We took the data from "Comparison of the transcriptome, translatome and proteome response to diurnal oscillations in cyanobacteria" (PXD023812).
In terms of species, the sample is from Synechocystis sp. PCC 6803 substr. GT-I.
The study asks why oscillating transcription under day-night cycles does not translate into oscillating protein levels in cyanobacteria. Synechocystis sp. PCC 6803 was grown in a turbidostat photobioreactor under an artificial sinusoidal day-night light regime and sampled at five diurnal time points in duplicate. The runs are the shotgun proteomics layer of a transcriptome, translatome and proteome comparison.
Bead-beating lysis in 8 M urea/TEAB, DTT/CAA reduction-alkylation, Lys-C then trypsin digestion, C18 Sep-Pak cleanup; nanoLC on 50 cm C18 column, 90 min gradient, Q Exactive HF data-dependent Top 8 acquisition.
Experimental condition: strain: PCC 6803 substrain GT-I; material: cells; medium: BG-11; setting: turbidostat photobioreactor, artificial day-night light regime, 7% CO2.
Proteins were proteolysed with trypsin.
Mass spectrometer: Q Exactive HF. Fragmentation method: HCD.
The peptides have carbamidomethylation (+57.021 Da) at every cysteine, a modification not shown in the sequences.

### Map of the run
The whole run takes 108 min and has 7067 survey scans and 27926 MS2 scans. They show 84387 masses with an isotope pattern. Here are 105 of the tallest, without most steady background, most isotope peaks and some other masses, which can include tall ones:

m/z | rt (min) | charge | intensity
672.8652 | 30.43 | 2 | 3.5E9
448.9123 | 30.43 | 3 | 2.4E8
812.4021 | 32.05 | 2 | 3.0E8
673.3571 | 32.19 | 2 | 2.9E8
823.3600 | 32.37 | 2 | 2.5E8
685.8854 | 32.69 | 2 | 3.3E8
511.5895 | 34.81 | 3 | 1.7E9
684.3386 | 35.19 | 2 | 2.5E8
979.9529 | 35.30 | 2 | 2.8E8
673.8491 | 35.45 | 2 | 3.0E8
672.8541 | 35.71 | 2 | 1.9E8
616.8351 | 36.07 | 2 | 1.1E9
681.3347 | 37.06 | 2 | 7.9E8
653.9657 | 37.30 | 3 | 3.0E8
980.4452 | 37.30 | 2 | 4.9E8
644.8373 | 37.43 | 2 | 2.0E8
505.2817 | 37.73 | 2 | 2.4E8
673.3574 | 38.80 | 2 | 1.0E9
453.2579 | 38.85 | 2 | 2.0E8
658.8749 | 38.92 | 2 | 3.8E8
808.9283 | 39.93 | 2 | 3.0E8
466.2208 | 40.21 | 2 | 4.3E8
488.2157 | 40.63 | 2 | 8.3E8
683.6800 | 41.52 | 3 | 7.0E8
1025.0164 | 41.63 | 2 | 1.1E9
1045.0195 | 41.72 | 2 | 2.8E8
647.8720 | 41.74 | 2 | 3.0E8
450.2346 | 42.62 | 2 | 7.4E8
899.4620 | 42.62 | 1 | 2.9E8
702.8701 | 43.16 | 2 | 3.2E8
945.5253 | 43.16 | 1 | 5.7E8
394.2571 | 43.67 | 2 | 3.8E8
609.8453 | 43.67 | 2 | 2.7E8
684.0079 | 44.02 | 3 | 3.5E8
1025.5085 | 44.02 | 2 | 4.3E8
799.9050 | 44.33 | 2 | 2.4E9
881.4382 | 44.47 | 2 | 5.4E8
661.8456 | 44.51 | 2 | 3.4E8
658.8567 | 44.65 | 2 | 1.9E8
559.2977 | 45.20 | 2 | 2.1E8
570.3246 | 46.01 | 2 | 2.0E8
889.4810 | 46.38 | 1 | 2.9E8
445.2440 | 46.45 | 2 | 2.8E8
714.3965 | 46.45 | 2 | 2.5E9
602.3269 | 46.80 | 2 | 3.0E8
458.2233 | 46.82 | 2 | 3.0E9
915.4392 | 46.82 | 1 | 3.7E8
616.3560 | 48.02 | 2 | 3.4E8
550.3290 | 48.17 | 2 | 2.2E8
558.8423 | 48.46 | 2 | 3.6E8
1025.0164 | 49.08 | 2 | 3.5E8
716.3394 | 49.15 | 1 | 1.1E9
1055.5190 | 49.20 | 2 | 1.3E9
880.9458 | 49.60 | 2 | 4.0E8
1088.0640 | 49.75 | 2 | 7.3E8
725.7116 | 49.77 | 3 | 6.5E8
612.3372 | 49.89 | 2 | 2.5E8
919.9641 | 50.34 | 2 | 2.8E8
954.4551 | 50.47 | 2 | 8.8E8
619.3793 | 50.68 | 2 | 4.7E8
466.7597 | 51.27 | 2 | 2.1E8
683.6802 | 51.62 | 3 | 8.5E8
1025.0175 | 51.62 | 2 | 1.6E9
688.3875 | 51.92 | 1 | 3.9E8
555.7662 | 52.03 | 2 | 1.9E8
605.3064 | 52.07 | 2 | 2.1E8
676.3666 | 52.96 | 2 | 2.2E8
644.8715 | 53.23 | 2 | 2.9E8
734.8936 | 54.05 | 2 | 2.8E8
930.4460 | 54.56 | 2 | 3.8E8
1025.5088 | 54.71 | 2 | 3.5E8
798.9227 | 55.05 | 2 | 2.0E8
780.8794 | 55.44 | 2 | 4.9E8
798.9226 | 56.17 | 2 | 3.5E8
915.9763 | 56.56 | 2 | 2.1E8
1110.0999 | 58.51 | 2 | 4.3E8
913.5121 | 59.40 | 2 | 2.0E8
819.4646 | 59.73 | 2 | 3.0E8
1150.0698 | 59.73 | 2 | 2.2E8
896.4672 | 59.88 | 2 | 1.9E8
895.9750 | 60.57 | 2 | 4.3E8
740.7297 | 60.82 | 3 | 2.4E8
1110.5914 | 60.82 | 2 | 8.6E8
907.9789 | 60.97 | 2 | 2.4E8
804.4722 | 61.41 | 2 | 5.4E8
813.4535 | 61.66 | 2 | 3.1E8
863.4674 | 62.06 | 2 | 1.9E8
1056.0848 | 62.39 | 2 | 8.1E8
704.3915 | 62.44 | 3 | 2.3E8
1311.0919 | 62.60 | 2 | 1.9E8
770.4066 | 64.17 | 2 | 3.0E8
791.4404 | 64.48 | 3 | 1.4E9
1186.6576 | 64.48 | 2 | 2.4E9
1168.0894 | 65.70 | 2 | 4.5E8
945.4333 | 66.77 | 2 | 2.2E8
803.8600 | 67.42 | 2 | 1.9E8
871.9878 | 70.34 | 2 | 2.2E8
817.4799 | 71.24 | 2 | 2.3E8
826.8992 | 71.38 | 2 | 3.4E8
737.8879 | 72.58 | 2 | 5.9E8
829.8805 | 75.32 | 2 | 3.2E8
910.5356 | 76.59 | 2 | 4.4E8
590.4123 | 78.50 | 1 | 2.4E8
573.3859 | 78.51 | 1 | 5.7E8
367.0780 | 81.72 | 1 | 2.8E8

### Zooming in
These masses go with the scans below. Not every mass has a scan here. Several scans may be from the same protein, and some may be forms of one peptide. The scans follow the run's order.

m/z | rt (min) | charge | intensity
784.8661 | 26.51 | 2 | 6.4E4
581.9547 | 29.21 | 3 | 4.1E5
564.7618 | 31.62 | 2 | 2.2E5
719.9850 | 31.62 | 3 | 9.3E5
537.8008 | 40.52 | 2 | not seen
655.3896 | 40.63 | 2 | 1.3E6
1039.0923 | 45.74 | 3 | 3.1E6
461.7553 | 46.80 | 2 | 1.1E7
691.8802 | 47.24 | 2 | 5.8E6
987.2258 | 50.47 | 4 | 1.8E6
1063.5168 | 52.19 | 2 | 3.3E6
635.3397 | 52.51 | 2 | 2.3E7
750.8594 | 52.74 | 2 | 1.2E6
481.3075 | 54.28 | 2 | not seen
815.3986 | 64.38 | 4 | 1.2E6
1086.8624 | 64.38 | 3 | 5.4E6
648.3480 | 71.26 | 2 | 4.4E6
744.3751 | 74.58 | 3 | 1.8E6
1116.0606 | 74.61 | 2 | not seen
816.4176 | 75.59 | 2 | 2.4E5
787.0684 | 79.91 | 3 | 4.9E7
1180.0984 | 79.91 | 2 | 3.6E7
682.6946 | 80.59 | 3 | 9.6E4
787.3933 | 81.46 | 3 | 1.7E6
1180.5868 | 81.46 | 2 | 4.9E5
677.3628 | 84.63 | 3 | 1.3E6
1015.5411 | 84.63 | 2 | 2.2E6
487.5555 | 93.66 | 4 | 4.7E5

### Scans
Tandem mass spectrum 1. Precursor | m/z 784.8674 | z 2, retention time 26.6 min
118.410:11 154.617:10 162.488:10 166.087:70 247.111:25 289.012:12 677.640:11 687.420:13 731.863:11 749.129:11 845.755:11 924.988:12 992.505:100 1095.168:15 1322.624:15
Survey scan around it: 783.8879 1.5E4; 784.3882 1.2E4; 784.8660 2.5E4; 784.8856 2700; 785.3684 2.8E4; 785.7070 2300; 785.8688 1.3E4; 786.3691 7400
Fragment matches:
| m/z | ion |
|---|---|
| 992.51 | y8 |
| 1322.62 | y11 +TND |
| 247.11 | b2 +VM(+15.99) |
Top candidate: VM(+15.99)TNDPTYDQQLK (prob. 0.60)

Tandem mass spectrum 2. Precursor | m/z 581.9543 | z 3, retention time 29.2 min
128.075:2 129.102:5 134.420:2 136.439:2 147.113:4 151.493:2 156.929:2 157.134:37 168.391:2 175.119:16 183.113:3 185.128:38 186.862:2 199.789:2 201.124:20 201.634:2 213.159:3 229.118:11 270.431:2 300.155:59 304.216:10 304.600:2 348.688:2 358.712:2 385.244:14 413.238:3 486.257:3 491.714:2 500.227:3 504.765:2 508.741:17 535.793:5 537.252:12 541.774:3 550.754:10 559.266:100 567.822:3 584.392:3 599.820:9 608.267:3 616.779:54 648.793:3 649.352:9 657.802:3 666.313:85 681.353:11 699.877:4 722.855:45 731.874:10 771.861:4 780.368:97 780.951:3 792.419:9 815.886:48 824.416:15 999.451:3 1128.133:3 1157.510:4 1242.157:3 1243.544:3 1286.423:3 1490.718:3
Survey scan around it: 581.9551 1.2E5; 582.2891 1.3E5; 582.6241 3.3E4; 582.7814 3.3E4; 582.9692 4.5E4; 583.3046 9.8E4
Fragment matches:
| m/z | ion |
|---|---|
| 175.12 | y1 +R |
| 508.74 | y8++ |
| 559.27 | y9++ +T |
| 616.78 | y10++ +D |
| 666.31 | y11++ +V |
| 722.86 | y12++ +I |
| 780.37 | y13++ +D |
| 815.89 | y14++ +A |
| 185.13 | b2 +LA |
| 300.16 | b3 +D |
| 413.24 | b4 +I |
| 999.45 | y8-NH3 |
| 500.23 | y8-NH3++ |
| 550.75 | y9-NH3++ |
| 608.27 | y10-NH3++ |
| 657.80 | y11-NH3++ |
| 771.86 | y13-NH3++ |
| 157.13 | a2 |
| 385.24 | a4 |
| 201.12 | int. DI-CO |
| 213.16 | int. IV |
| 229.12 | int. DI |
Top candidate: LADIVDTPQESERDR (prob. 0.99)

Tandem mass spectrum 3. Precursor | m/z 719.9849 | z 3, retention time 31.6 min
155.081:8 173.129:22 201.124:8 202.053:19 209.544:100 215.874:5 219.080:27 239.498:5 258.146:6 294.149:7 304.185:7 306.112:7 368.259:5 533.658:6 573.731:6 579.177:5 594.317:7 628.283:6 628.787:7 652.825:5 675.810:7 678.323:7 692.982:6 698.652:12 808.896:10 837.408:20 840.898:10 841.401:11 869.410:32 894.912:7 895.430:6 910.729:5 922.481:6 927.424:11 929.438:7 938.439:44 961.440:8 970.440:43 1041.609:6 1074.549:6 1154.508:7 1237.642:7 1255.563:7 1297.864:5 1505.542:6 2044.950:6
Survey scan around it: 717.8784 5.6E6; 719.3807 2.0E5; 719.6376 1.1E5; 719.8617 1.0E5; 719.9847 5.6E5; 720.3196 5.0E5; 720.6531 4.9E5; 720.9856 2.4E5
Fragment matches:
| m/z | ion |
|---|---|
| 294.15 | y2 +M(+15.99)K |
| 1154.51 | y9 |
| 1255.56 | y10 +T |
| 628.28 | y10++ |
| 840.90 | y14++ |
| 869.41 | y15++ +G |
| 970.44 | y17++ +SD |
| 219.08 | b2 +AM(+15.99) |
| 306.11 | b3 +S |
| 808.90 | y14-CH4SO++ |
| 837.41 | y15-CH4SO++ |
| 938.44 | y17-CH4SO++ |
| 961.44 | y17-H2O++ |
| 155.08 | b2-CH4SO |
| 698.65 | p-CH4SO+++ |
| 628.79 | y10++ M+1 |
| 841.40 | y14++ M+1 |
Top candidate: AM(+15.99)SDGPQSLTPDRFDETM(+15.99)K (prob. 0.90)

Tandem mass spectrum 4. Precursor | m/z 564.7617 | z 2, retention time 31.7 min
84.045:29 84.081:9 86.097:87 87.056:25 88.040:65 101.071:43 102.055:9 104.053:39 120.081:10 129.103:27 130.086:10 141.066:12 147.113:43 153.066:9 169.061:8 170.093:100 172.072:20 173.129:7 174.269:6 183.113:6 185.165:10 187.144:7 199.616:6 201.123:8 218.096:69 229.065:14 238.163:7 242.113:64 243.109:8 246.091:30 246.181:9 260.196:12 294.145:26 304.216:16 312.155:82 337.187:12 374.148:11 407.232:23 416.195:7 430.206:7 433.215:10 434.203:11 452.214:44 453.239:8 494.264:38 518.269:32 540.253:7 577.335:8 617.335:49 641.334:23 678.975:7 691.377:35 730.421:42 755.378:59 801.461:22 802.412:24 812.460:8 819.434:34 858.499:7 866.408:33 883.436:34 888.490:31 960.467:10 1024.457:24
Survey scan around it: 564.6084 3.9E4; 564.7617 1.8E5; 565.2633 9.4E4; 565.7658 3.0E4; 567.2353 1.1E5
Fragment matches:
| m/z | ion |
|---|---|
| 147.11 | y1 +K |
| 260.20 | y2 +L |
| 407.23 | y3 +M(+15.99) |
| 494.26 | y4 +S |
| 641.33 | y5 +F |
| 755.38 | y6 +N |
| 883.44 | y7 +Q |
| 246.09 | b2 +NM |
| 374.15 | b3 +Q |
| 129.10 | y1-H2O |
| 130.09 | y1-NH3 |
| 577.34 | y5-CH4SO |
| 691.38 | y6-CH4SO |
| 819.43 | y7-CH4SO |
| 866.41 | y7-NH3 |
| 433.22 | y7-H2O++ |
| 229.07 | b2-NH3 |
| 87.06 | a1 |
| 218.10 | a2 |
| 84.05 | immonium Q-NH3 |
| 84.08 | immonium K-NH3 |
| 86.10 | immonium L/I |
| 101.07 | immonium Q |
| 104.05 | immonium M |
| 120.08 | immonium F |
Top candidate: NMQNFSM(+15.99)LK (prob. 0.99)

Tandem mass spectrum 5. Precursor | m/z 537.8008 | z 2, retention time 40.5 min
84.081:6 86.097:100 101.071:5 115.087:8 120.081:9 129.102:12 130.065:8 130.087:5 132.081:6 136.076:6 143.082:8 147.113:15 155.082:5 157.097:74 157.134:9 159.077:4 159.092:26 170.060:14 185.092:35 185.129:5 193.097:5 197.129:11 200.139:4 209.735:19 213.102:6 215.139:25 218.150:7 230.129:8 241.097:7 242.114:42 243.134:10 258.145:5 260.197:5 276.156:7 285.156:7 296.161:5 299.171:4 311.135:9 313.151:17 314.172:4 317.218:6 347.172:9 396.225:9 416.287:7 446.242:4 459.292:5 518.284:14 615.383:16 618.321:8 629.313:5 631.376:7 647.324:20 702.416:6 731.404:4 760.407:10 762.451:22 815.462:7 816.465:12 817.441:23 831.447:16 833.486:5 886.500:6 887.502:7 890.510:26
Fragment matches:
| m/z | ion |
|---|---|
| 147.11 | y1 +K |
| 218.15 | y2 +A |
| 317.22 | y3 +V |
| 416.29 | y4 +V |
| 615.38 | y6 +AQ |
| 762.45 | y7 +F |
| 833.49 | y8 +A |
| 890.51 | y9 +G |
| 185.09 | b2 +(+26.02)-SA |
| 242.11 | b3 +G |
| 313.15 | b4 +A |
| 129.10 | y1-H2O |
| 130.09 | y1-NH3 |
| 200.14 | y2-H2O |
| 816.47 | y8-NH3 |
| 157.10 | a2 |
| 285.16 | a4 |
| 299.17 | int. AQV |
| 347.17 | int. FAQ |
| 446.24 | int. FAQV |
| 84.08 | immonium K-NH3 |
| 101.07 | immonium Q |
| 120.08 | immonium F |
Top candidate: (+26.02)-SAGAFAQVVAK (prob. 0.85)

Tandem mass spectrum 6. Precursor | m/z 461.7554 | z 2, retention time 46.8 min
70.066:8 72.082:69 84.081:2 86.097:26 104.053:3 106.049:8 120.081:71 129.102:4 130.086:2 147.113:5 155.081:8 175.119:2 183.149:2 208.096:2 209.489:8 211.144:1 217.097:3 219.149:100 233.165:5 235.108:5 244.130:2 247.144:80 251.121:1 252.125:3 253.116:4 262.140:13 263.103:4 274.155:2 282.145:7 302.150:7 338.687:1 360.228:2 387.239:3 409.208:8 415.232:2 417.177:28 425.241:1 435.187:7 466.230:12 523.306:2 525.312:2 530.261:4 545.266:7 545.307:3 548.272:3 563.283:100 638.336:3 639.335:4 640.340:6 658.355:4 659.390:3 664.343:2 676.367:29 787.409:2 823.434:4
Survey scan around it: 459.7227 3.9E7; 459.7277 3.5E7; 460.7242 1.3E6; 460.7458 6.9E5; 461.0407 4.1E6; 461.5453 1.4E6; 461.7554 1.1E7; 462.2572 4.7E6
Fragment matches:
| m/z | ion |
|---|---|
| 147.11 | y1 +K |
| 262.14 | y2 +D |
| 409.21 | y3 +F |
| 466.23 | y4 +G |
| 563.28 | y5 +P |
| 282.15 | y5++ |
| 676.37 | y6 +L |
| 338.69 | y6++ |
| 823.43 | y7 +F |
| 247.14 | b2 +VF |
| 360.23 | b3 +L |
| 129.10 | y1-H2O |
| 130.09 | y1-NH3 |
| 244.13 | y2-H2O |
| 545.27 | y5-H2O |
| 658.36 | y6-H2O |
| 219.15 | a2 |
| 155.08 | int. PG |
| 183.15 | int. LP-CO |
| 211.14 | int. LP |
| 235.11 | int. FD-CO |
| 263.10 | int. FD |
| 302.15 | int. PGF |
| 415.23 | int. FLPG |
| 417.18 | int. PGFD |
| 70.07 | immonium P |
| 72.08 | immonium V |
| 84.08 | immonium K-NH3 |
| 86.10 | immonium L/I |
| 120.08 | immonium F |
Top candidate: VFLPGFDK (prob. 0.99)

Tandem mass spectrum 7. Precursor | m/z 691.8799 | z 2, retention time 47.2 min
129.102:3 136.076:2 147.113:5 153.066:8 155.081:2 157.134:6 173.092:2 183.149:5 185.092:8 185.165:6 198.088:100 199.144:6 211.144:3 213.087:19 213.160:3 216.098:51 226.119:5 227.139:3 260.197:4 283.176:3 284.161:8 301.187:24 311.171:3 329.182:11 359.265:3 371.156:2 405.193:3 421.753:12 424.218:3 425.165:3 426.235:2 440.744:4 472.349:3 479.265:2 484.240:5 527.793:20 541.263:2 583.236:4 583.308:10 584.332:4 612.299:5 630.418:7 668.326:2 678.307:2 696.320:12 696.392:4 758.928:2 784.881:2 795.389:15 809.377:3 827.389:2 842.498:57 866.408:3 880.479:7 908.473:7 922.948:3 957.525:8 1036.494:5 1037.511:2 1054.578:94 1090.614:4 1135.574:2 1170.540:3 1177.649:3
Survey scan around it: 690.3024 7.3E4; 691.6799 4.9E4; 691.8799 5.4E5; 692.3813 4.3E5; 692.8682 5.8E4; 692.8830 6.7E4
Fragment matches:
| m/z | ion |
|---|---|
| 147.11 | y1 +K |
| 260.20 | y2 +L |
| 359.27 | y3 +V |
| 472.35 | y4 +L |
| 630.42 | y6 +SA |
| 842.50 | y8 +PD |
| 421.75 | y8++ |
| 957.53 | y9 +D |
| 479.27 | y9++ |
| 1054.58 | y10 +P |
| 527.79 | y10++ |
| 584.33 | y11++ +L |
| 216.10 | b3 +GSA |
| 329.18 | b4 +L |
| 426.24 | b5 +P |
| 541.26 | b6 +D |
| 129.10 | y1-H2O |
| 198.09 | b3-H2O |
| 311.17 | b4-H2O |
| 301.19 | a4 |
| 183.15 | int. LP-CO |
| 185.09 | int. PD-CO |
| 185.17 | int. LV-CO |
| 211.14 | int. LP |
| 213.09 | int. PD |
| 213.16 | int. LV |
| 371.16 | int. PDSA |
| 425.17 | int. PDPD |
| 484.24 | int. PDSAL |
| 583.24 | int. PDPDSA |
| 583.31 | int. PDSALV |
Top candidate: GSALPDPDSALVLK (prob. 0.99)

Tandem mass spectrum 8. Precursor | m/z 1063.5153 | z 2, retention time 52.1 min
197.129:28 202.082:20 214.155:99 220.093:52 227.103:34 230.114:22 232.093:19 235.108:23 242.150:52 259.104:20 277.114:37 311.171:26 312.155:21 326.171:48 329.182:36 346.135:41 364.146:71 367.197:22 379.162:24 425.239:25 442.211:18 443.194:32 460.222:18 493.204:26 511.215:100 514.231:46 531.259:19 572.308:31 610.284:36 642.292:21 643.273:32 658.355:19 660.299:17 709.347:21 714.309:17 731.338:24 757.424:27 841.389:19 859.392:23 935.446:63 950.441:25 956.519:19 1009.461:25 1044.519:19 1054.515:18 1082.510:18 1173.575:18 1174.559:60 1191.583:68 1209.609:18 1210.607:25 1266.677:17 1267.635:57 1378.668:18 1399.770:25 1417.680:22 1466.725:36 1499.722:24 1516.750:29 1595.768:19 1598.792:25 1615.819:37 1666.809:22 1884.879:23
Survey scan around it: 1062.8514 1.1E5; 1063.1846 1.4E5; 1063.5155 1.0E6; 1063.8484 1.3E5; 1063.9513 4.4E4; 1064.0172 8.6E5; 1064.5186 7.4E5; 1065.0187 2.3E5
Fragment matches:
| m/z | ion |
|---|---|
| 220.09 | y2 +SN |
| 277.11 | y3 +G |
| 364.15 | y4 +S |
| 511.22 | y5 +F |
| 610.28 | y6 +V |
| 709.35 | y7 +V |
| 935.45 | y9 +PE |
| 1082.51 | y10 +F |
| 1210.61 | y11 +K |
| 1267.64 | y12 +G |
| 1466.73 | y14 +AQ |
| 1595.77 | y15 +E |
| 1666.81 | y16 +A |
| 1884.88 | y18 +SM |
| 242.15 | b2 +QI |
| 329.18 | b3 +S |
| 460.22 | b4 +M |
| 531.26 | b5 +A |
| 660.30 | b6 +E |
| 731.34 | b7 +A |
| 859.39 | b8 +Q |
| 1044.52 | b10 +GK |
| 1191.58 | b11 +F |
| 1417.68 | b13 +PE |
| 1516.75 | b14 +V |
| 1615.82 | b15 +V |
| 202.08 | y2-H2O |
| 259.10 | y3-H2O |
| 346.14 | y4-H2O |
| 493.20 | y5-H2O |
| 1378.67 | y13-NH3 |
| 311.17 | b3-H2O |
| 312.16 | b3-NH3 |
| 442.21 | b4-H2O |
| 443.19 | b4-NH3 |
| 514.23 | b5-NH3 |
| 642.29 | b6-H2O |
| 643.27 | b6-NH3 |
| 714.31 | b7-NH3 |
| 841.39 | b8-H2O |
| 1173.58 | b11-H2O |
| 1174.56 | b11-NH3 |
| 1499.72 | b14-NH3 |
| 1598.79 | b15-NH3 |
| 214.16 | a2 |
| 1054.52 | p-H2O++ |
| 227.10 | int. PE |
| 232.09 | int. SGS |
| 235.11 | int. FS |
| 326.17 | int. PEV |
| 379.16 | int. FSGS |
| 425.24 | int. PEVV |
| 572.31 | int. PEVVF |
Top candidate: QISMAEAQGKFPEVVFSGSN (prob. 0.99)

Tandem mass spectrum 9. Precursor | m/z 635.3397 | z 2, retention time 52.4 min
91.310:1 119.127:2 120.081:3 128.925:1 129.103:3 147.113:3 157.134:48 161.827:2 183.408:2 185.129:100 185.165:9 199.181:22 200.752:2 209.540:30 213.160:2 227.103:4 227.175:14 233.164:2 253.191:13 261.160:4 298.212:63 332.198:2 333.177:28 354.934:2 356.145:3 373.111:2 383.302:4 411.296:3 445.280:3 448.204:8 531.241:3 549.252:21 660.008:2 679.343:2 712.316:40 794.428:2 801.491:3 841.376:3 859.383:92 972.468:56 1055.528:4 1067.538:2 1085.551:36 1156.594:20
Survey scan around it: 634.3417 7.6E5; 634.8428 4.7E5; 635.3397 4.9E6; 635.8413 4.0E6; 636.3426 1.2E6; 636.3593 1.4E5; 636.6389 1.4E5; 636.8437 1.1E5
Fragment matches:
| m/z | ion |
|---|---|
| 147.11 | y1 +K |
| 333.18 | y3 +GE |
| 448.20 | y4 +D |
| 549.25 | y5 +T |
| 712.32 | y6 +Y |
| 859.38 | y7 +F |
| 972.47 | y8 +L |
| 1085.55 | y9 +L |
| 1156.59 | y10 +A |
| 185.13 | b2 +IA |
| 298.21 | b3 +L |
| 411.30 | b4 +L |
| 129.10 | y1-H2O |
| 531.24 | y5-H2O |
| 841.38 | y7-H2O |
| 1067.54 | y9-H2O |
| 157.13 | a2 |
| 383.30 | a4 |
| 199.18 | int. LL-CO |
| 227.18 | int. LL |
| 233.16 | int. LF-CO |
| 261.16 | int. LF |
| 445.28 | int. ALLF |
| 120.08 | immonium F |
Top candidate: IALLFYTDGEK (prob. 0.99)

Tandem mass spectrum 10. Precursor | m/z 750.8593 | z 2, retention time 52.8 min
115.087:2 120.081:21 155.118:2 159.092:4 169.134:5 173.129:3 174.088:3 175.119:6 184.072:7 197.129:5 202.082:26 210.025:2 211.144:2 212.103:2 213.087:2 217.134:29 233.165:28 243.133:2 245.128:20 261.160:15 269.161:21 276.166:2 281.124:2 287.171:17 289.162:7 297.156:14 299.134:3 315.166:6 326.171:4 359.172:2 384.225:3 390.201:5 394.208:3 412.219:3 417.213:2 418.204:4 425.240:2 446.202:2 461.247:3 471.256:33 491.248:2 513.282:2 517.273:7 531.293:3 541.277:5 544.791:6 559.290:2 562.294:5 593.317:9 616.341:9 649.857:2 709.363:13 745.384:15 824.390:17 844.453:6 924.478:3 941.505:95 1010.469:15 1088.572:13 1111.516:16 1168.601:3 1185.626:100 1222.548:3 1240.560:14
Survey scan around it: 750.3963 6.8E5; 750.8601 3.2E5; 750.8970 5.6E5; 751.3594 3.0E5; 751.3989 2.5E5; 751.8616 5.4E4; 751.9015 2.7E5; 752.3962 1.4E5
Fragment matches:
| m/z | ion |
|---|---|
| 175.12 | y1 +R |
| 276.17 | y2 +T |
| 461.25 | y4 +NA |
| 562.29 | y5 +T |
| 709.36 | y6 +F |
| 824.39 | y7 +D |
| 1010.47 | y8 +W |
| 1111.52 | y9 +T |
| 1240.56 | y10 +E |
| 261.16 | b2 +FL |
| 390.20 | b3 +E |
| 491.25 | b4 +T |
| 1222.55 | y10-H2O |
| 233.17 | a2 |
| 120.08 | immonium F |
| 159.09 | immonium W |
Top candidate: FLETWDFTNATR (prob. 0.99)
Likely also present: GGSLPFPVEVVENR, charge 2, m/z 750.40; its peaks: b3 202.08, y2 289.16, b4 315.17, b5 412.22, y3 418.20, y4 517.27, b6 559.29, y5 616.34, y6 745.38, y7 844.45, y8 941.51, y9 1088.57, y10 1185.63

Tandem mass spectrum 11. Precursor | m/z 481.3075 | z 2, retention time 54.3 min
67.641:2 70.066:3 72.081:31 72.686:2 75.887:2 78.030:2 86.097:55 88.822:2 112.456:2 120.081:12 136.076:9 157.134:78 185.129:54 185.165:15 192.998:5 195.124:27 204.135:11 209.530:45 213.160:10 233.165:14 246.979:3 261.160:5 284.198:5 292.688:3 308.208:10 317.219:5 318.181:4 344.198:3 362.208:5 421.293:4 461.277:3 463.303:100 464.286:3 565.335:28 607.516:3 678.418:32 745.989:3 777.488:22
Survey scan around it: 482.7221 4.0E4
Fragment matches:
| m/z | ion |
|---|---|
| 204.14 | y2 +GK |
| 317.22 | y3 +L |
| 464.29 | y4 +F |
| 565.34 | y5 +T |
| 678.42 | y6 +L |
| 777.49 | y7 +V |
| 185.13 | b2 +AL |
| 284.20 | b3 +V |
| 157.13 | a2 |
| 185.17 | int. LV-CO |
| 213.16 | int. LV |
| 233.17 | int. FL-CO |
| 261.16 | int. FL |
| 318.18 | int. FLG |
| 344.20 | int. LTF-H2O |
| 362.21 | int. LTF |
| 461.28 | int. VLTF |
| 72.08 | immonium V |
| 86.10 | immonium L/I |
| 120.08 | immonium F |
Top candidate: ALVLTFLGK (prob. 0.99)

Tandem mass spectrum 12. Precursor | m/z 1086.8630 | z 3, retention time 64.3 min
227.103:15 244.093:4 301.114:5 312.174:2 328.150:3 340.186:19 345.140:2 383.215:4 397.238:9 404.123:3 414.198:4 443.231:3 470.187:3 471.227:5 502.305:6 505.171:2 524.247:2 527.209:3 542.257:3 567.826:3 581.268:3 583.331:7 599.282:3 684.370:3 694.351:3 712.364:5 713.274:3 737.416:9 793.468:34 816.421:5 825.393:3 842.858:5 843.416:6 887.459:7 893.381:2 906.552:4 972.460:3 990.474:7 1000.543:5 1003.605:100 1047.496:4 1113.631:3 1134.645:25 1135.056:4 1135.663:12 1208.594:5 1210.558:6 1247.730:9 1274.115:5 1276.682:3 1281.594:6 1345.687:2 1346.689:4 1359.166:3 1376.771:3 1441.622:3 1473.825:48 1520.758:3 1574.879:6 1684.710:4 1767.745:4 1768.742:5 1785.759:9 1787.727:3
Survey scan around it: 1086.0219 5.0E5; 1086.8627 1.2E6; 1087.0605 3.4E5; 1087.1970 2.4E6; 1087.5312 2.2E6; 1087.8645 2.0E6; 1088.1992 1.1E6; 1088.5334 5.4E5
Fragment matches:
| m/z | ion |
|---|---|
| 312.17 | y2 +HR |
| 383.22 | y3 +A |
| 583.33 | y5 +SL |
| 793.47 | y7 +PI |
| 397.24 | y7++ |
| 906.55 | y8 +L |
| 1003.61 | y9 +P |
| 502.31 | y9++ |
| 1134.65 | y10 +M |
| 567.83 | y10++ |
| 1247.73 | y11 +L |
| 1376.77 | y12 +E |
| 1473.83 | y13 +P |
| 737.42 | y13++ |
| 1574.88 | y14 +T |
| 1135.06 | y20++ |
| 1208.59 | y21++ +F |
| 1274.12 | y22++ +M |
| 1359.17 | y24++ +GL |
| 414.20 | b5 |
| 542.26 | b6 +Q |
| 599.28 | b7 +G |
| 712.36 | b8 +L |
| 990.47 | b10 +MF |
| 1047.50 | b11 +G |
| 1210.56 | b12 +Y |
| 1281.59 | b13 +A |
| 1441.62 | b14 +C |
| 1684.71 | b16 +NE |
| 1785.76 | b17 +T |
| 524.25 | b6-H2O |
| 581.27 | b7-H2O |
| 694.35 | b8-H2O |
| 825.39 | b9-H2O |
| 972.46 | b10-H2O |
| 1767.75 | b17-H2O |
| 1768.74 | b17-NH3 |
| 684.37 | a8 |
| 227.10 | int. PE |
| 244.09 | int. DQ |
| 301.11 | int. GDQ |
| 328.15 | int. ETP |
| 340.19 | int. PEL |
| 345.14 | int. NET |
| 404.12 | int. CNE |
| 471.23 | int. PELM |
| 505.17 | int. CNET |
Top candidate: IGAGDQGLMFGYACNETPELMPLPISLAHR (prob. 0.99)

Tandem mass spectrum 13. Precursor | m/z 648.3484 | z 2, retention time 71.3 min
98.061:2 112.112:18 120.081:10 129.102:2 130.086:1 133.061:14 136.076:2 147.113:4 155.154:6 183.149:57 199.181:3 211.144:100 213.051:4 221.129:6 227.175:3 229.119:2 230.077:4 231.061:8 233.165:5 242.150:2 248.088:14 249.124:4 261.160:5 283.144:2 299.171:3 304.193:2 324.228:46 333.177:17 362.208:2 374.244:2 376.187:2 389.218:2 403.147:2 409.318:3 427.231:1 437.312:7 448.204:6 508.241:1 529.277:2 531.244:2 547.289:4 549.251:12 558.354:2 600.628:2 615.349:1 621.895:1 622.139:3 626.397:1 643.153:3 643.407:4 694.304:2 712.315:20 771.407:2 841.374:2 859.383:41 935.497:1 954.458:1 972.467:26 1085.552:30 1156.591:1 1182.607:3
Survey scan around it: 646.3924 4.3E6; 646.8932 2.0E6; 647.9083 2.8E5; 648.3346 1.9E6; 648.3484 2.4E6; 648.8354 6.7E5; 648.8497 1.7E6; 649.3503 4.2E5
Against scan 9, the neutral mass is about 26.02 Da heavier. Shared peaks include that scan's y3, y4, y5, y6, y7, y8, y9 and y10. Shifted by that mass: scan 9's b2 to 211.14, b3 to 324.23, b4 to 437.31.
Fragment matches:
| m/z | ion |
|---|---|
| 147.11 | y1 +K |
| 333.18 | y3 +GE |
| 448.20 | y4 +D |
| 549.25 | y5 +T |
| 712.32 | y6 +Y |
| 859.38 | y7 +F |
| 972.47 | y8 +L |
| 1085.55 | y9 +L |
| 1156.59 | y10 +A |
| 211.14 | b2 +(+26.02)-IA |
| 324.23 | b3 +L |
| 437.31 | b4 +L |
| 129.10 | y1-H2O |
| 130.09 | y1-NH3 |
| 531.24 | y5-H2O |
| 694.30 | y6-H2O |
| 841.37 | y7-H2O |
| 954.46 | y8-H2O |
| 112.11 | a1 |
| 183.15 | a2 |
| 409.32 | a4 |
| 199.18 | int. LL-CO |
| 227.18 | int. LL |
| 233.17 | int. LF-CO |
| 261.16 | int. LF |
| 374.24 | int. LLF |
| 403.15 | int. TDGE |
| 120.08 | immonium F |
| 136.08 | immonium Y |
Top candidate: (+26.02)-IALLFYTDGEK (prob. 0.85)

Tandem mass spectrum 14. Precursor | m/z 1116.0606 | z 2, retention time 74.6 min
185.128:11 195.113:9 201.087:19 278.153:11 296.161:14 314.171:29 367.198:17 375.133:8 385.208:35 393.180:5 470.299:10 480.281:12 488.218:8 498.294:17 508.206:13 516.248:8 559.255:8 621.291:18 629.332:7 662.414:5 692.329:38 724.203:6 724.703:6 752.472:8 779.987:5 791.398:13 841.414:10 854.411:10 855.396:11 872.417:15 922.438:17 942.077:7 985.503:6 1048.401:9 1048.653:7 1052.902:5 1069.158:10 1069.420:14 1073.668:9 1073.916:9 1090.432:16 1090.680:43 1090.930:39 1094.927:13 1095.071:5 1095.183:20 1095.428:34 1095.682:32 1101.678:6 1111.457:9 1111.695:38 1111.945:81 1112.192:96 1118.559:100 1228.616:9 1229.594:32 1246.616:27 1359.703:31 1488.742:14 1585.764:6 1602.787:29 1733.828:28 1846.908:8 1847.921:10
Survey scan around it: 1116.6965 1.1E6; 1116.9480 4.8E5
Fragment matches:
| m/z | ion |
|---|---|
| 278.15 | y2 +MK |
| 393.18 | y3 +D |
| 508.21 | y4 +D |
| 621.29 | y5 +L |
| 692.33 | y6 +A |
| 791.40 | y7 +V |
| 922.44 | y8 +M |
| 1118.56 | y10 +PV |
| 1246.62 | y11 +Q |
| 1359.70 | y12 +I |
| 1488.74 | y13 +E |
| 1602.79 | y14 +N |
| 1733.83 | y15 +M |
| 1846.91 | y16 +L |
| 201.09 | b2 +EA |
| 314.17 | b3 +L |
| 385.21 | b4 +A |
| 498.29 | b5 +L |
| 629.33 | b6 +M |
| 872.42 | b8 +NE |
| 985.50 | b9 +I |
| 1228.62 | y11-H2O |
| 1229.59 | y11-NH3 |
| 1585.76 | y14-NH3 |
| 296.16 | b3-H2O |
| 367.20 | b4-H2O |
| 480.28 | b5-H2O |
| 854.41 | b8-H2O |
| 855.40 | b8-NH3 |
| 470.30 | a5 |
| 185.13 | int. AL |
| 375.13 | int. MNE |
| 488.22 | int. LMNE |
| 1847.92 | y16 M+1 |
Top candidate: EALALMNEIQPVMVALDDMK (prob. 0.99)

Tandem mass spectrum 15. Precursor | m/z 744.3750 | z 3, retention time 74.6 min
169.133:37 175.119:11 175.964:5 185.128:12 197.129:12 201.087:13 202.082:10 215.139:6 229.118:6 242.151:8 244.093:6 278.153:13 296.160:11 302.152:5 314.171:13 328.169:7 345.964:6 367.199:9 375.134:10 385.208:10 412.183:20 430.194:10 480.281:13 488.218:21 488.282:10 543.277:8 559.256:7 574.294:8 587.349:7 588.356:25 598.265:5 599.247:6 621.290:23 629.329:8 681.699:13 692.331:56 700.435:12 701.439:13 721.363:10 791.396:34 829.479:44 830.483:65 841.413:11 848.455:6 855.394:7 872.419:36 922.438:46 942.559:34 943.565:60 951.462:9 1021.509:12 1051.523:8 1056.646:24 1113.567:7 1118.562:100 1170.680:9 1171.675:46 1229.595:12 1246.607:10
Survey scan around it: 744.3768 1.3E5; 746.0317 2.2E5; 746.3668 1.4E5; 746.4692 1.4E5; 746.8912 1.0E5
The same neutral mass as scan 14, at another charge and at about the same time. The peaks in common include scan 14's b8, y2, y5, y6, y7, y8, y10 and y11.
Fragment matches:
| m/z | ion |
|---|---|
| 278.15 | y2 +MK |
| 621.29 | y5 +LDD |
| 692.33 | y6 +A |
| 791.40 | y7 +V |
| 922.44 | y8 +M |
| 1021.51 | y9 +V |
| 1118.56 | y10 +P |
| 1246.61 | y11 +Q |
| 201.09 | b2 +EA |
| 314.17 | b3 +L |
| 385.21 | b4 +A |
| 629.33 | b6 +LM |
| 872.42 | b8 +NE |
| 1113.57 | b10 +IQ |
| 1229.60 | y11-NH3 |
| 296.16 | b3-H2O |
| 367.20 | b4-H2O |
| 480.28 | b5-H2O |
| 855.39 | b8-NH3 |
| 169.13 | int. PV-CO |
| 185.13 | int. AL |
| 197.13 | int. PV |
| 229.12 | int. LD |
| 242.15 | int. IQ |
| 244.09 | int. NE |
| 302.15 | int. MVA |
| 328.17 | int. PVM |
| 375.13 | int. MNE |
| 488.22 | int. LMNE |
Top candidate: EALALMNEIQPVMVALDDMK (prob. 0.99)

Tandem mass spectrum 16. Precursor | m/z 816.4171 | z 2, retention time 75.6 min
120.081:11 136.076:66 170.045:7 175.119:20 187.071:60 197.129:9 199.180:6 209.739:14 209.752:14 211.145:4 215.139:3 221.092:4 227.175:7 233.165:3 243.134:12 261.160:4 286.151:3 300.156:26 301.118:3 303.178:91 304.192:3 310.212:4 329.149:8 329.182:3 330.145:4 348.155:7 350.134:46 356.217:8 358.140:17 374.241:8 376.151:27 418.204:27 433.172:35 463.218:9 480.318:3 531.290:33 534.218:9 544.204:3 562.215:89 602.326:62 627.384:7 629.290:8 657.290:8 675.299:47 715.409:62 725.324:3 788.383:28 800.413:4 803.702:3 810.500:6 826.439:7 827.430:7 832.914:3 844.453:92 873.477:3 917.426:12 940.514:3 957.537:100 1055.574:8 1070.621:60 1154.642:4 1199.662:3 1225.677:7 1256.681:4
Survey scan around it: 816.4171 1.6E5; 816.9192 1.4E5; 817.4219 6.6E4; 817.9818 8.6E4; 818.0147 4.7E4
Fragment matches:
| m/z | ion |
|---|---|
| 175.12 | y1 +R |
| 303.18 | y2 +Q |
| 418.20 | y3 +D |
| 531.29 | y4 +L |
| 602.33 | y5 +A |
| 715.41 | y6 +L |
| 844.45 | y7 +E |
| 957.54 | y8 +L |
| 1070.62 | y9 +L |
| 1199.66 | y10 +E |
| 1256.68 | y11 +G |
| 376.15 | b3 +(-17.03)-QTY |
| 433.17 | b4 +G |
| 562.22 | b5 +E |
| 675.30 | b6 +L |
| 788.38 | b7 +L |
| 917.43 | b8 +E |
| 286.15 | y2-NH3 |
| 826.44 | y7-H2O |
| 827.43 | y7-NH3 |
| 940.51 | y8-NH3 |
| 358.14 | b3-H2O |
| 544.20 | b5-H2O |
| 657.29 | b6-H2O |
| 348.16 | a3 |
| 534.22 | a5 |
| 187.07 | int. GE |
| 199.18 | int. LL-CO |
| 215.14 | int. EL-CO |
| 221.09 | int. YG |
| 227.18 | int. LL |
| 243.13 | int. EL |
| 300.16 | int. GEL |
| 350.13 | int. YGE |
| 356.22 | int. ELL |
| 463.22 | int. YGEL |
| 136.08 | immonium Y |
Top candidate: (-17.03)-QTYGELLELALDQR (prob. 0.99)

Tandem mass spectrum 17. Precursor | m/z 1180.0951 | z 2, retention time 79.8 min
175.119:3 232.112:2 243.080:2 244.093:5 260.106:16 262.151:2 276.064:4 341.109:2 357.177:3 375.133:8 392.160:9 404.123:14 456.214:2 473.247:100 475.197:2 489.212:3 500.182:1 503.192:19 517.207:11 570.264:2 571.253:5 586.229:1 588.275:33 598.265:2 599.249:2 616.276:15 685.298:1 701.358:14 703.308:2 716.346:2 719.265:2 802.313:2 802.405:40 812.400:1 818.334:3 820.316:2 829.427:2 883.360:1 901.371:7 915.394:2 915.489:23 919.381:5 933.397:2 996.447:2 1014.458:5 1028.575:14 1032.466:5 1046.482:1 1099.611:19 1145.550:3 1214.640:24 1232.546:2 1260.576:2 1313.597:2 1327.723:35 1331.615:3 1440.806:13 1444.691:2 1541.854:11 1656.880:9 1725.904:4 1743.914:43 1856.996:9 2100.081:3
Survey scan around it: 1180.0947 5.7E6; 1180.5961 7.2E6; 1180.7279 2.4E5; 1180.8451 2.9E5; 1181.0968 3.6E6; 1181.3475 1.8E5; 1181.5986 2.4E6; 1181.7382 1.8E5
Fragment matches:
| m/z | ion |
|---|---|
| 175.12 | y1 +R |
| 262.15 | y2 +S |
| 473.25 | y4 +PN |
| 588.28 | y5 +D |
| 701.36 | y6 +L |
| 802.41 | y7 +T |
| 915.49 | y8 +L |
| 1028.58 | y9 +L |
| 1099.61 | y10 +A |
| 1214.64 | y11 +D |
| 1327.72 | y12 +L |
| 1440.81 | y13 +I |
| 1541.85 | y14 +T |
| 1656.88 | y15 +D |
| 1743.91 | y16 +S |
| 1857.00 | y17 +I |
| 2100.08 | y19 +DQ |
| 260.11 | b2 +VC |
| 375.13 | b3 +D |
| 503.19 | b4 +Q |
| 616.28 | b5 +I |
| 703.31 | b6 +S |
| 818.33 | b7 +D |
| 919.38 | b8 +T |
| 1032.47 | b9 +I |
| 1145.55 | b10 +L |
| 1260.58 | b11 +D |
| 1331.62 | b12 +A |
| 1444.69 | b13 +L |
| 570.26 | y5-H2O |
| 571.25 | y5-NH3 |
| 1725.90 | y16-H2O |
| 598.27 | b5-H2O |
| 599.25 | b5-NH3 |
| 685.30 | b6-H2O |
| 901.37 | b8-H2O |
| 1014.46 | b9-H2O |
| 1313.60 | b12-H2O |
| 232.11 | a2 |
| 475.20 | a4 |
| 244.09 | int. DQ |
| 276.06 | int. CD |
| 357.18 | int. DQI |
| 404.12 | int. CDQ |
| 517.21 | int. CDQI |
Top candidate: VCDQISDTILDALLTLDPNSR (prob. 0.99)

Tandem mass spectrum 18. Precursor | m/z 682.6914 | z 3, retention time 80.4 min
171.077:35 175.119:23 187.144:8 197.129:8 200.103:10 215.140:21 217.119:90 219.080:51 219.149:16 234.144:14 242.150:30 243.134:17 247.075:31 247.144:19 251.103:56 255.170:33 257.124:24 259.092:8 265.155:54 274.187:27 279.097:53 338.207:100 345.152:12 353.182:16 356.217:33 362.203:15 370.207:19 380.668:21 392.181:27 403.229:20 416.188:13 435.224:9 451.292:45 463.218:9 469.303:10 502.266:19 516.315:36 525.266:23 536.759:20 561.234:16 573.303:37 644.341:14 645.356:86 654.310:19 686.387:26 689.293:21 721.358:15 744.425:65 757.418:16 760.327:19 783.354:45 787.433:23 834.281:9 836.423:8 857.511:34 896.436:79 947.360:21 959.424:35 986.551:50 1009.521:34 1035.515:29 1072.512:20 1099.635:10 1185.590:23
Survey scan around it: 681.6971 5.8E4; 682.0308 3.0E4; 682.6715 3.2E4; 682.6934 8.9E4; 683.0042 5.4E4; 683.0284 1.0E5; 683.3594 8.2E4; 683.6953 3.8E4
Fragment matches:
| m/z | ion |
|---|---|
| 265.16 | y2 +FV |
| 561.23 | b5 |
| 689.29 | b6 +Q |
| 760.33 | b7 +A |
| 959.42 | b9 +AQ |
| 1072.51 | b10 +L |
| 1185.59 | b11 +I |
| 247.14 | y2-H2O |
Top candidate: M(+15.99)EGVQQAAQLIQQLQVFV (prob. 0.90)
Likely also present: DMVDDEELLELVELEVR, charge 3, m/z 682.67; its peaks: y1 175.12, b2 247.08, y2 274.19, y3 403.23, y4 516.32, y5 645.36, y6 744.43, b7 834.28, y7 857.51, b8 947.36, y8 986.55, y9 1099.64

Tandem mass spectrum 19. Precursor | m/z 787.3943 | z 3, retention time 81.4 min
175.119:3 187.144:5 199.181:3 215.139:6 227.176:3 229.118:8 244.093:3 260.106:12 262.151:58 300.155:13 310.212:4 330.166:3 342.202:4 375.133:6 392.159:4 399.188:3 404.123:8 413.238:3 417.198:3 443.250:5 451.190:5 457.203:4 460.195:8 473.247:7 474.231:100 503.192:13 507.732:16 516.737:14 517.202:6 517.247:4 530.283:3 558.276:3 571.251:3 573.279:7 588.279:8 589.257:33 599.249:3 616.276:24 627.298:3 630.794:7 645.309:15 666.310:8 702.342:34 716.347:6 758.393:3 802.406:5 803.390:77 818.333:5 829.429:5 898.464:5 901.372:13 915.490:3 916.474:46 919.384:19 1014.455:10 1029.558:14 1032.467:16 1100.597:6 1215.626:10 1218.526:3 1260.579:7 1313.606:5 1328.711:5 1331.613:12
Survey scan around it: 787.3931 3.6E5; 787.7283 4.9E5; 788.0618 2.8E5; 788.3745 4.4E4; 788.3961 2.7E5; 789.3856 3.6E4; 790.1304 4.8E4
Relative to scan 17, this peptide measures about 0.99 Da heavier. The peaks in common include scan 17's b5, b7, b8, b9, b11, b12, y1 and y2. Moved by the same mass: scan 17's y4 to 474.23, y5 to 589.26, y6 to 702.34, y7 to 803.39, y8 to 916.47.
Fragment matches:
| m/z | ion |
|---|---|
| 175.12 | y1 +R |
| 262.15 | y2 +S |
| 474.23 | y4 +PN(+0.98) |
| 589.26 | y5 +D |
| 702.34 | y6 +L |
| 803.39 | y7 +T |
| 916.47 | y8 +L |
| 1029.56 | y9 +L |
| 1100.60 | y10 +A |
| 1215.63 | y11 +D |
| 1328.71 | y12 +L |
| 829.43 | y15++ +DTI |
| 260.11 | b2 +VC |
| 375.13 | b3 +D |
| 503.19 | b4 +Q |
| 616.28 | b5 +I |
| 818.33 | b7 +SD |
| 919.38 | b8 +T |
| 1032.47 | b9 +I |
| 1260.58 | b11 +LD |
| 1331.61 | b12 +A |
| 457.20 | y4-NH3 |
| 571.25 | y5-H2O |
| 898.46 | y8-H2O |
| 599.25 | b5-NH3 |
| 901.37 | b8-H2O |
| 1014.46 | b9-H2O |
| 1313.61 | b12-H2O |
| 588.28 | a5 |
| 187.14 | int. TI-CO |
| 199.18 | int. IL-CO |
| 215.14 | int. TI |
| 227.18 | int. IL |
| 229.12 | int. LD |
| 244.09 | int. DQ |
| 300.16 | int. LDA |
| 330.17 | int. DTI |
| 342.20 | int. ILD |
| 404.12 | int. CDQ |
| 413.24 | int. ILDA |
| 417.20 | int. ISDT |
| 443.25 | int. DTIL |
Top candidate: VCDQISDTILDALLTLDPN(+0.98)SR (prob. 0.99)

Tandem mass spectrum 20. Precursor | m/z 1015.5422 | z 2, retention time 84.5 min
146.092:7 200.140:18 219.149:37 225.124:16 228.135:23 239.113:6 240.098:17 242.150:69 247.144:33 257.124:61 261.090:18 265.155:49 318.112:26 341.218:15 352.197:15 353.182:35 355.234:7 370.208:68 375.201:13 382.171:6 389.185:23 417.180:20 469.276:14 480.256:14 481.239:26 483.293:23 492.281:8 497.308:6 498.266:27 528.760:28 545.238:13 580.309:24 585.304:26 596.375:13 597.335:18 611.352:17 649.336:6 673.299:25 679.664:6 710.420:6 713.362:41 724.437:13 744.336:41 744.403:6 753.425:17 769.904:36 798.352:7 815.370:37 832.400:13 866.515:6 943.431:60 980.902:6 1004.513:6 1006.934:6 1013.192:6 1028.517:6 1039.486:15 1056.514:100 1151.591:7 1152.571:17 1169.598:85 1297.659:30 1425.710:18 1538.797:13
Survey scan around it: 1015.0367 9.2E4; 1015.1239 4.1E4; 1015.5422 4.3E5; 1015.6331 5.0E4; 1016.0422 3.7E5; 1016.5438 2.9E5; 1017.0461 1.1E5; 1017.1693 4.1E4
Against scan 18, this peptide measures about 15.98 Da lighter. Recurring here: scan 18's y2. Shifted by that mass: scan 18's b5 to 545.24, b6 to 673.30, b7 to 744.34, b9 to 943.43, b10 to 1056.51.
Fragment matches:
| m/z | ion |
|---|---|
| 265.16 | y2 +FV |
| 492.28 | y4 +QV |
| 261.09 | b2 +ME |
| 318.11 | b3 +G |
| 417.18 | b4 +V |
| 545.24 | b5 +Q |
| 673.30 | b6 +Q |
| 744.34 | b7 +A |
| 815.37 | b8 +A |
| 943.43 | b9 +Q |
| 1056.51 | b10 +L |
| 1169.60 | b11 +I |
| 1297.66 | b12 +Q |
| 1425.71 | b13 +Q |
| 1538.80 | b14 +L |
| 247.14 | y2-H2O |
| 798.35 | b8-NH3 |
| 1039.49 | b10-NH3 |
| 1151.59 | b11-H2O |
| 1152.57 | b11-NH3 |
| 389.19 | a4 |
| 1028.52 | a10 |
| 341.22 | int. LQV |
| 355.23 | int. QLI |
| 370.21 | int. IQQ |
| 375.20 | int. QVF |
| 469.28 | int. QLQV |
| 483.29 | int. QLIQ |
| 498.27 | int. QQLQ |
Top candidate: MEGVQQAAQLIQQLQVFV (prob. 0.99)

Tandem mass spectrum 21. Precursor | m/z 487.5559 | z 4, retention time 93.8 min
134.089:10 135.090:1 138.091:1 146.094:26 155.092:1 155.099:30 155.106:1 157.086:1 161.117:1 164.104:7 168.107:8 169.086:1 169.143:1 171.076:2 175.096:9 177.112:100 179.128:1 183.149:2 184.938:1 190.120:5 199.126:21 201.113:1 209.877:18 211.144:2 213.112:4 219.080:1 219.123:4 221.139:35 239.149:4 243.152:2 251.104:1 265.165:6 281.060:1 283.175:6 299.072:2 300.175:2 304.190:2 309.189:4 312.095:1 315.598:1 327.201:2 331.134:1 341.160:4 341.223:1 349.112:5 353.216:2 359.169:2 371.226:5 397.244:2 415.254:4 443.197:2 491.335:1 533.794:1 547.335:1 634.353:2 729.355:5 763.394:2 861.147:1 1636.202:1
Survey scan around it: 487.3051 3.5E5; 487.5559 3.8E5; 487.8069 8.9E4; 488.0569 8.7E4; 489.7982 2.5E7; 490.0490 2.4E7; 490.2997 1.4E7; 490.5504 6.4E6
Fragment matches: nothing assigned
Top candidate: no confident match

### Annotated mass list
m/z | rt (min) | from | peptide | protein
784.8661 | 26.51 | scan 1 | VM(+15.99)TNDPTYDQQLK (uncertain) | Slr1772 protein (P72765), if the peptide is right
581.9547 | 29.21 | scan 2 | LADIVDTPQESERDR | hlyB
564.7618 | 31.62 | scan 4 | NMQNFSM(+15.99)LK | ccmA
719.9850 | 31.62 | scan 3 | AM(+15.99)SDGPQSLTPDRFDETM(+15.99)K | ccmA
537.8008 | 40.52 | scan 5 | (+26.02)-SAGAFAQVVAK | rplB
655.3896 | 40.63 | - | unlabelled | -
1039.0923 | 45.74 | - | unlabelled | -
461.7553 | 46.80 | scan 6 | VFLPGFDK | Slr1794 protein (P72799)
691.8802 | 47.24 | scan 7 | GSALPDPDSALVLK | hlyB
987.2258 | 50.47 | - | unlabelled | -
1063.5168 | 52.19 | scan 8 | QISMAEAQGKFPEVVFSGSN | slr0923
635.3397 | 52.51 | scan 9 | IALLFYTDGEK | rplB
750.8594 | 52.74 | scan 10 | FLETWDFTNATR | Slr1772 protein (P72765)
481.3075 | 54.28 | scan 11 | ALVLTFLGK | Slr1794 protein (P72799)
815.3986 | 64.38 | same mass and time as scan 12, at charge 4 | IGAGDQGLMFGYACNETPELMPLPISLAHR | metK
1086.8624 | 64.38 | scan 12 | IGAGDQGLMFGYACNETPELMPLPISLAHR | metK
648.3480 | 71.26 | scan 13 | (+26.02)-IALLFYTDGEK | rplB
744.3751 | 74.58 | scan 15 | EALALMNEIQPVMVALDDMK | Slr1772 protein (P72765)
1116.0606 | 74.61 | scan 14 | EALALMNEIQPVMVALDDMK | Slr1772 protein (P72765)
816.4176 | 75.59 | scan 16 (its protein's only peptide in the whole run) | (-17.03)-QTYGELLELALDQR | NarL subfamily (Q55820) (rests on one peptide)
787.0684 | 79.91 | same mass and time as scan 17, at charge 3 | VCDQISDTILDALLTLDPNSR | metK
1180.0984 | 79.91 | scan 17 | VCDQISDTILDALLTLDPNSR | metK
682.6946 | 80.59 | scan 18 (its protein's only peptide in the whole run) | M(+15.99)EGVQQAAQLIQQLQVFV | slr0233 (rests on one peptide)
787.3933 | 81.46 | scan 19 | VCDQISDTILDALLTLDPN(+0.98)SR | metK
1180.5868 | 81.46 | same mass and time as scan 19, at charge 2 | VCDQISDTILDALLTLDPN(+0.98)SR | metK
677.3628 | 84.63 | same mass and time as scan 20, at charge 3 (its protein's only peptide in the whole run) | MEGVQQAAQLIQQLQVFV | slr0233 (rests on one peptide)
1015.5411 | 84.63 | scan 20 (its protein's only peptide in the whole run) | MEGVQQAAQLIQQLQVFV | slr0233 (rests on one peptide)
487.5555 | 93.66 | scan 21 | unlabelled | -

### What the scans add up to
- Scans 2 and 7: 2 peptides of HlyB family (hlyB, P74176). These scans cover residues 204-217 and 742-756 of its 1011 residues.
- Scans 3 and 4: 2 peptides of Carboxysome formation protein (ccmA, P72864). These scans cover residues 194-202 and 314-332 of its 351 residues.
- Scans 5, 9 and 13: 2 peptides of Large ribosomal subunit protein uL2 (rplB, P73317). These scans cover residues 91-101 and 157-167 of its 276 residues.
- Scans 6 and 11: 2 peptides of Slr1794 protein (slr1794, P72799). These scans cover residues 2-10 and 307-314 of its 362 residues.
- Scans 10, 14 and 15: 2 peptides of Slr1772 protein (slr1772, P72765). These scans cover residues 174-193 and 240-251 of its 377 residues. Scan 1 may belong here too.
- Scans 12, 17 and 19: 2 peptides of S-adenosylmethionine synthase (metK, P72871). These scans cover residues 26-46 and 132-161 of its 426 residues.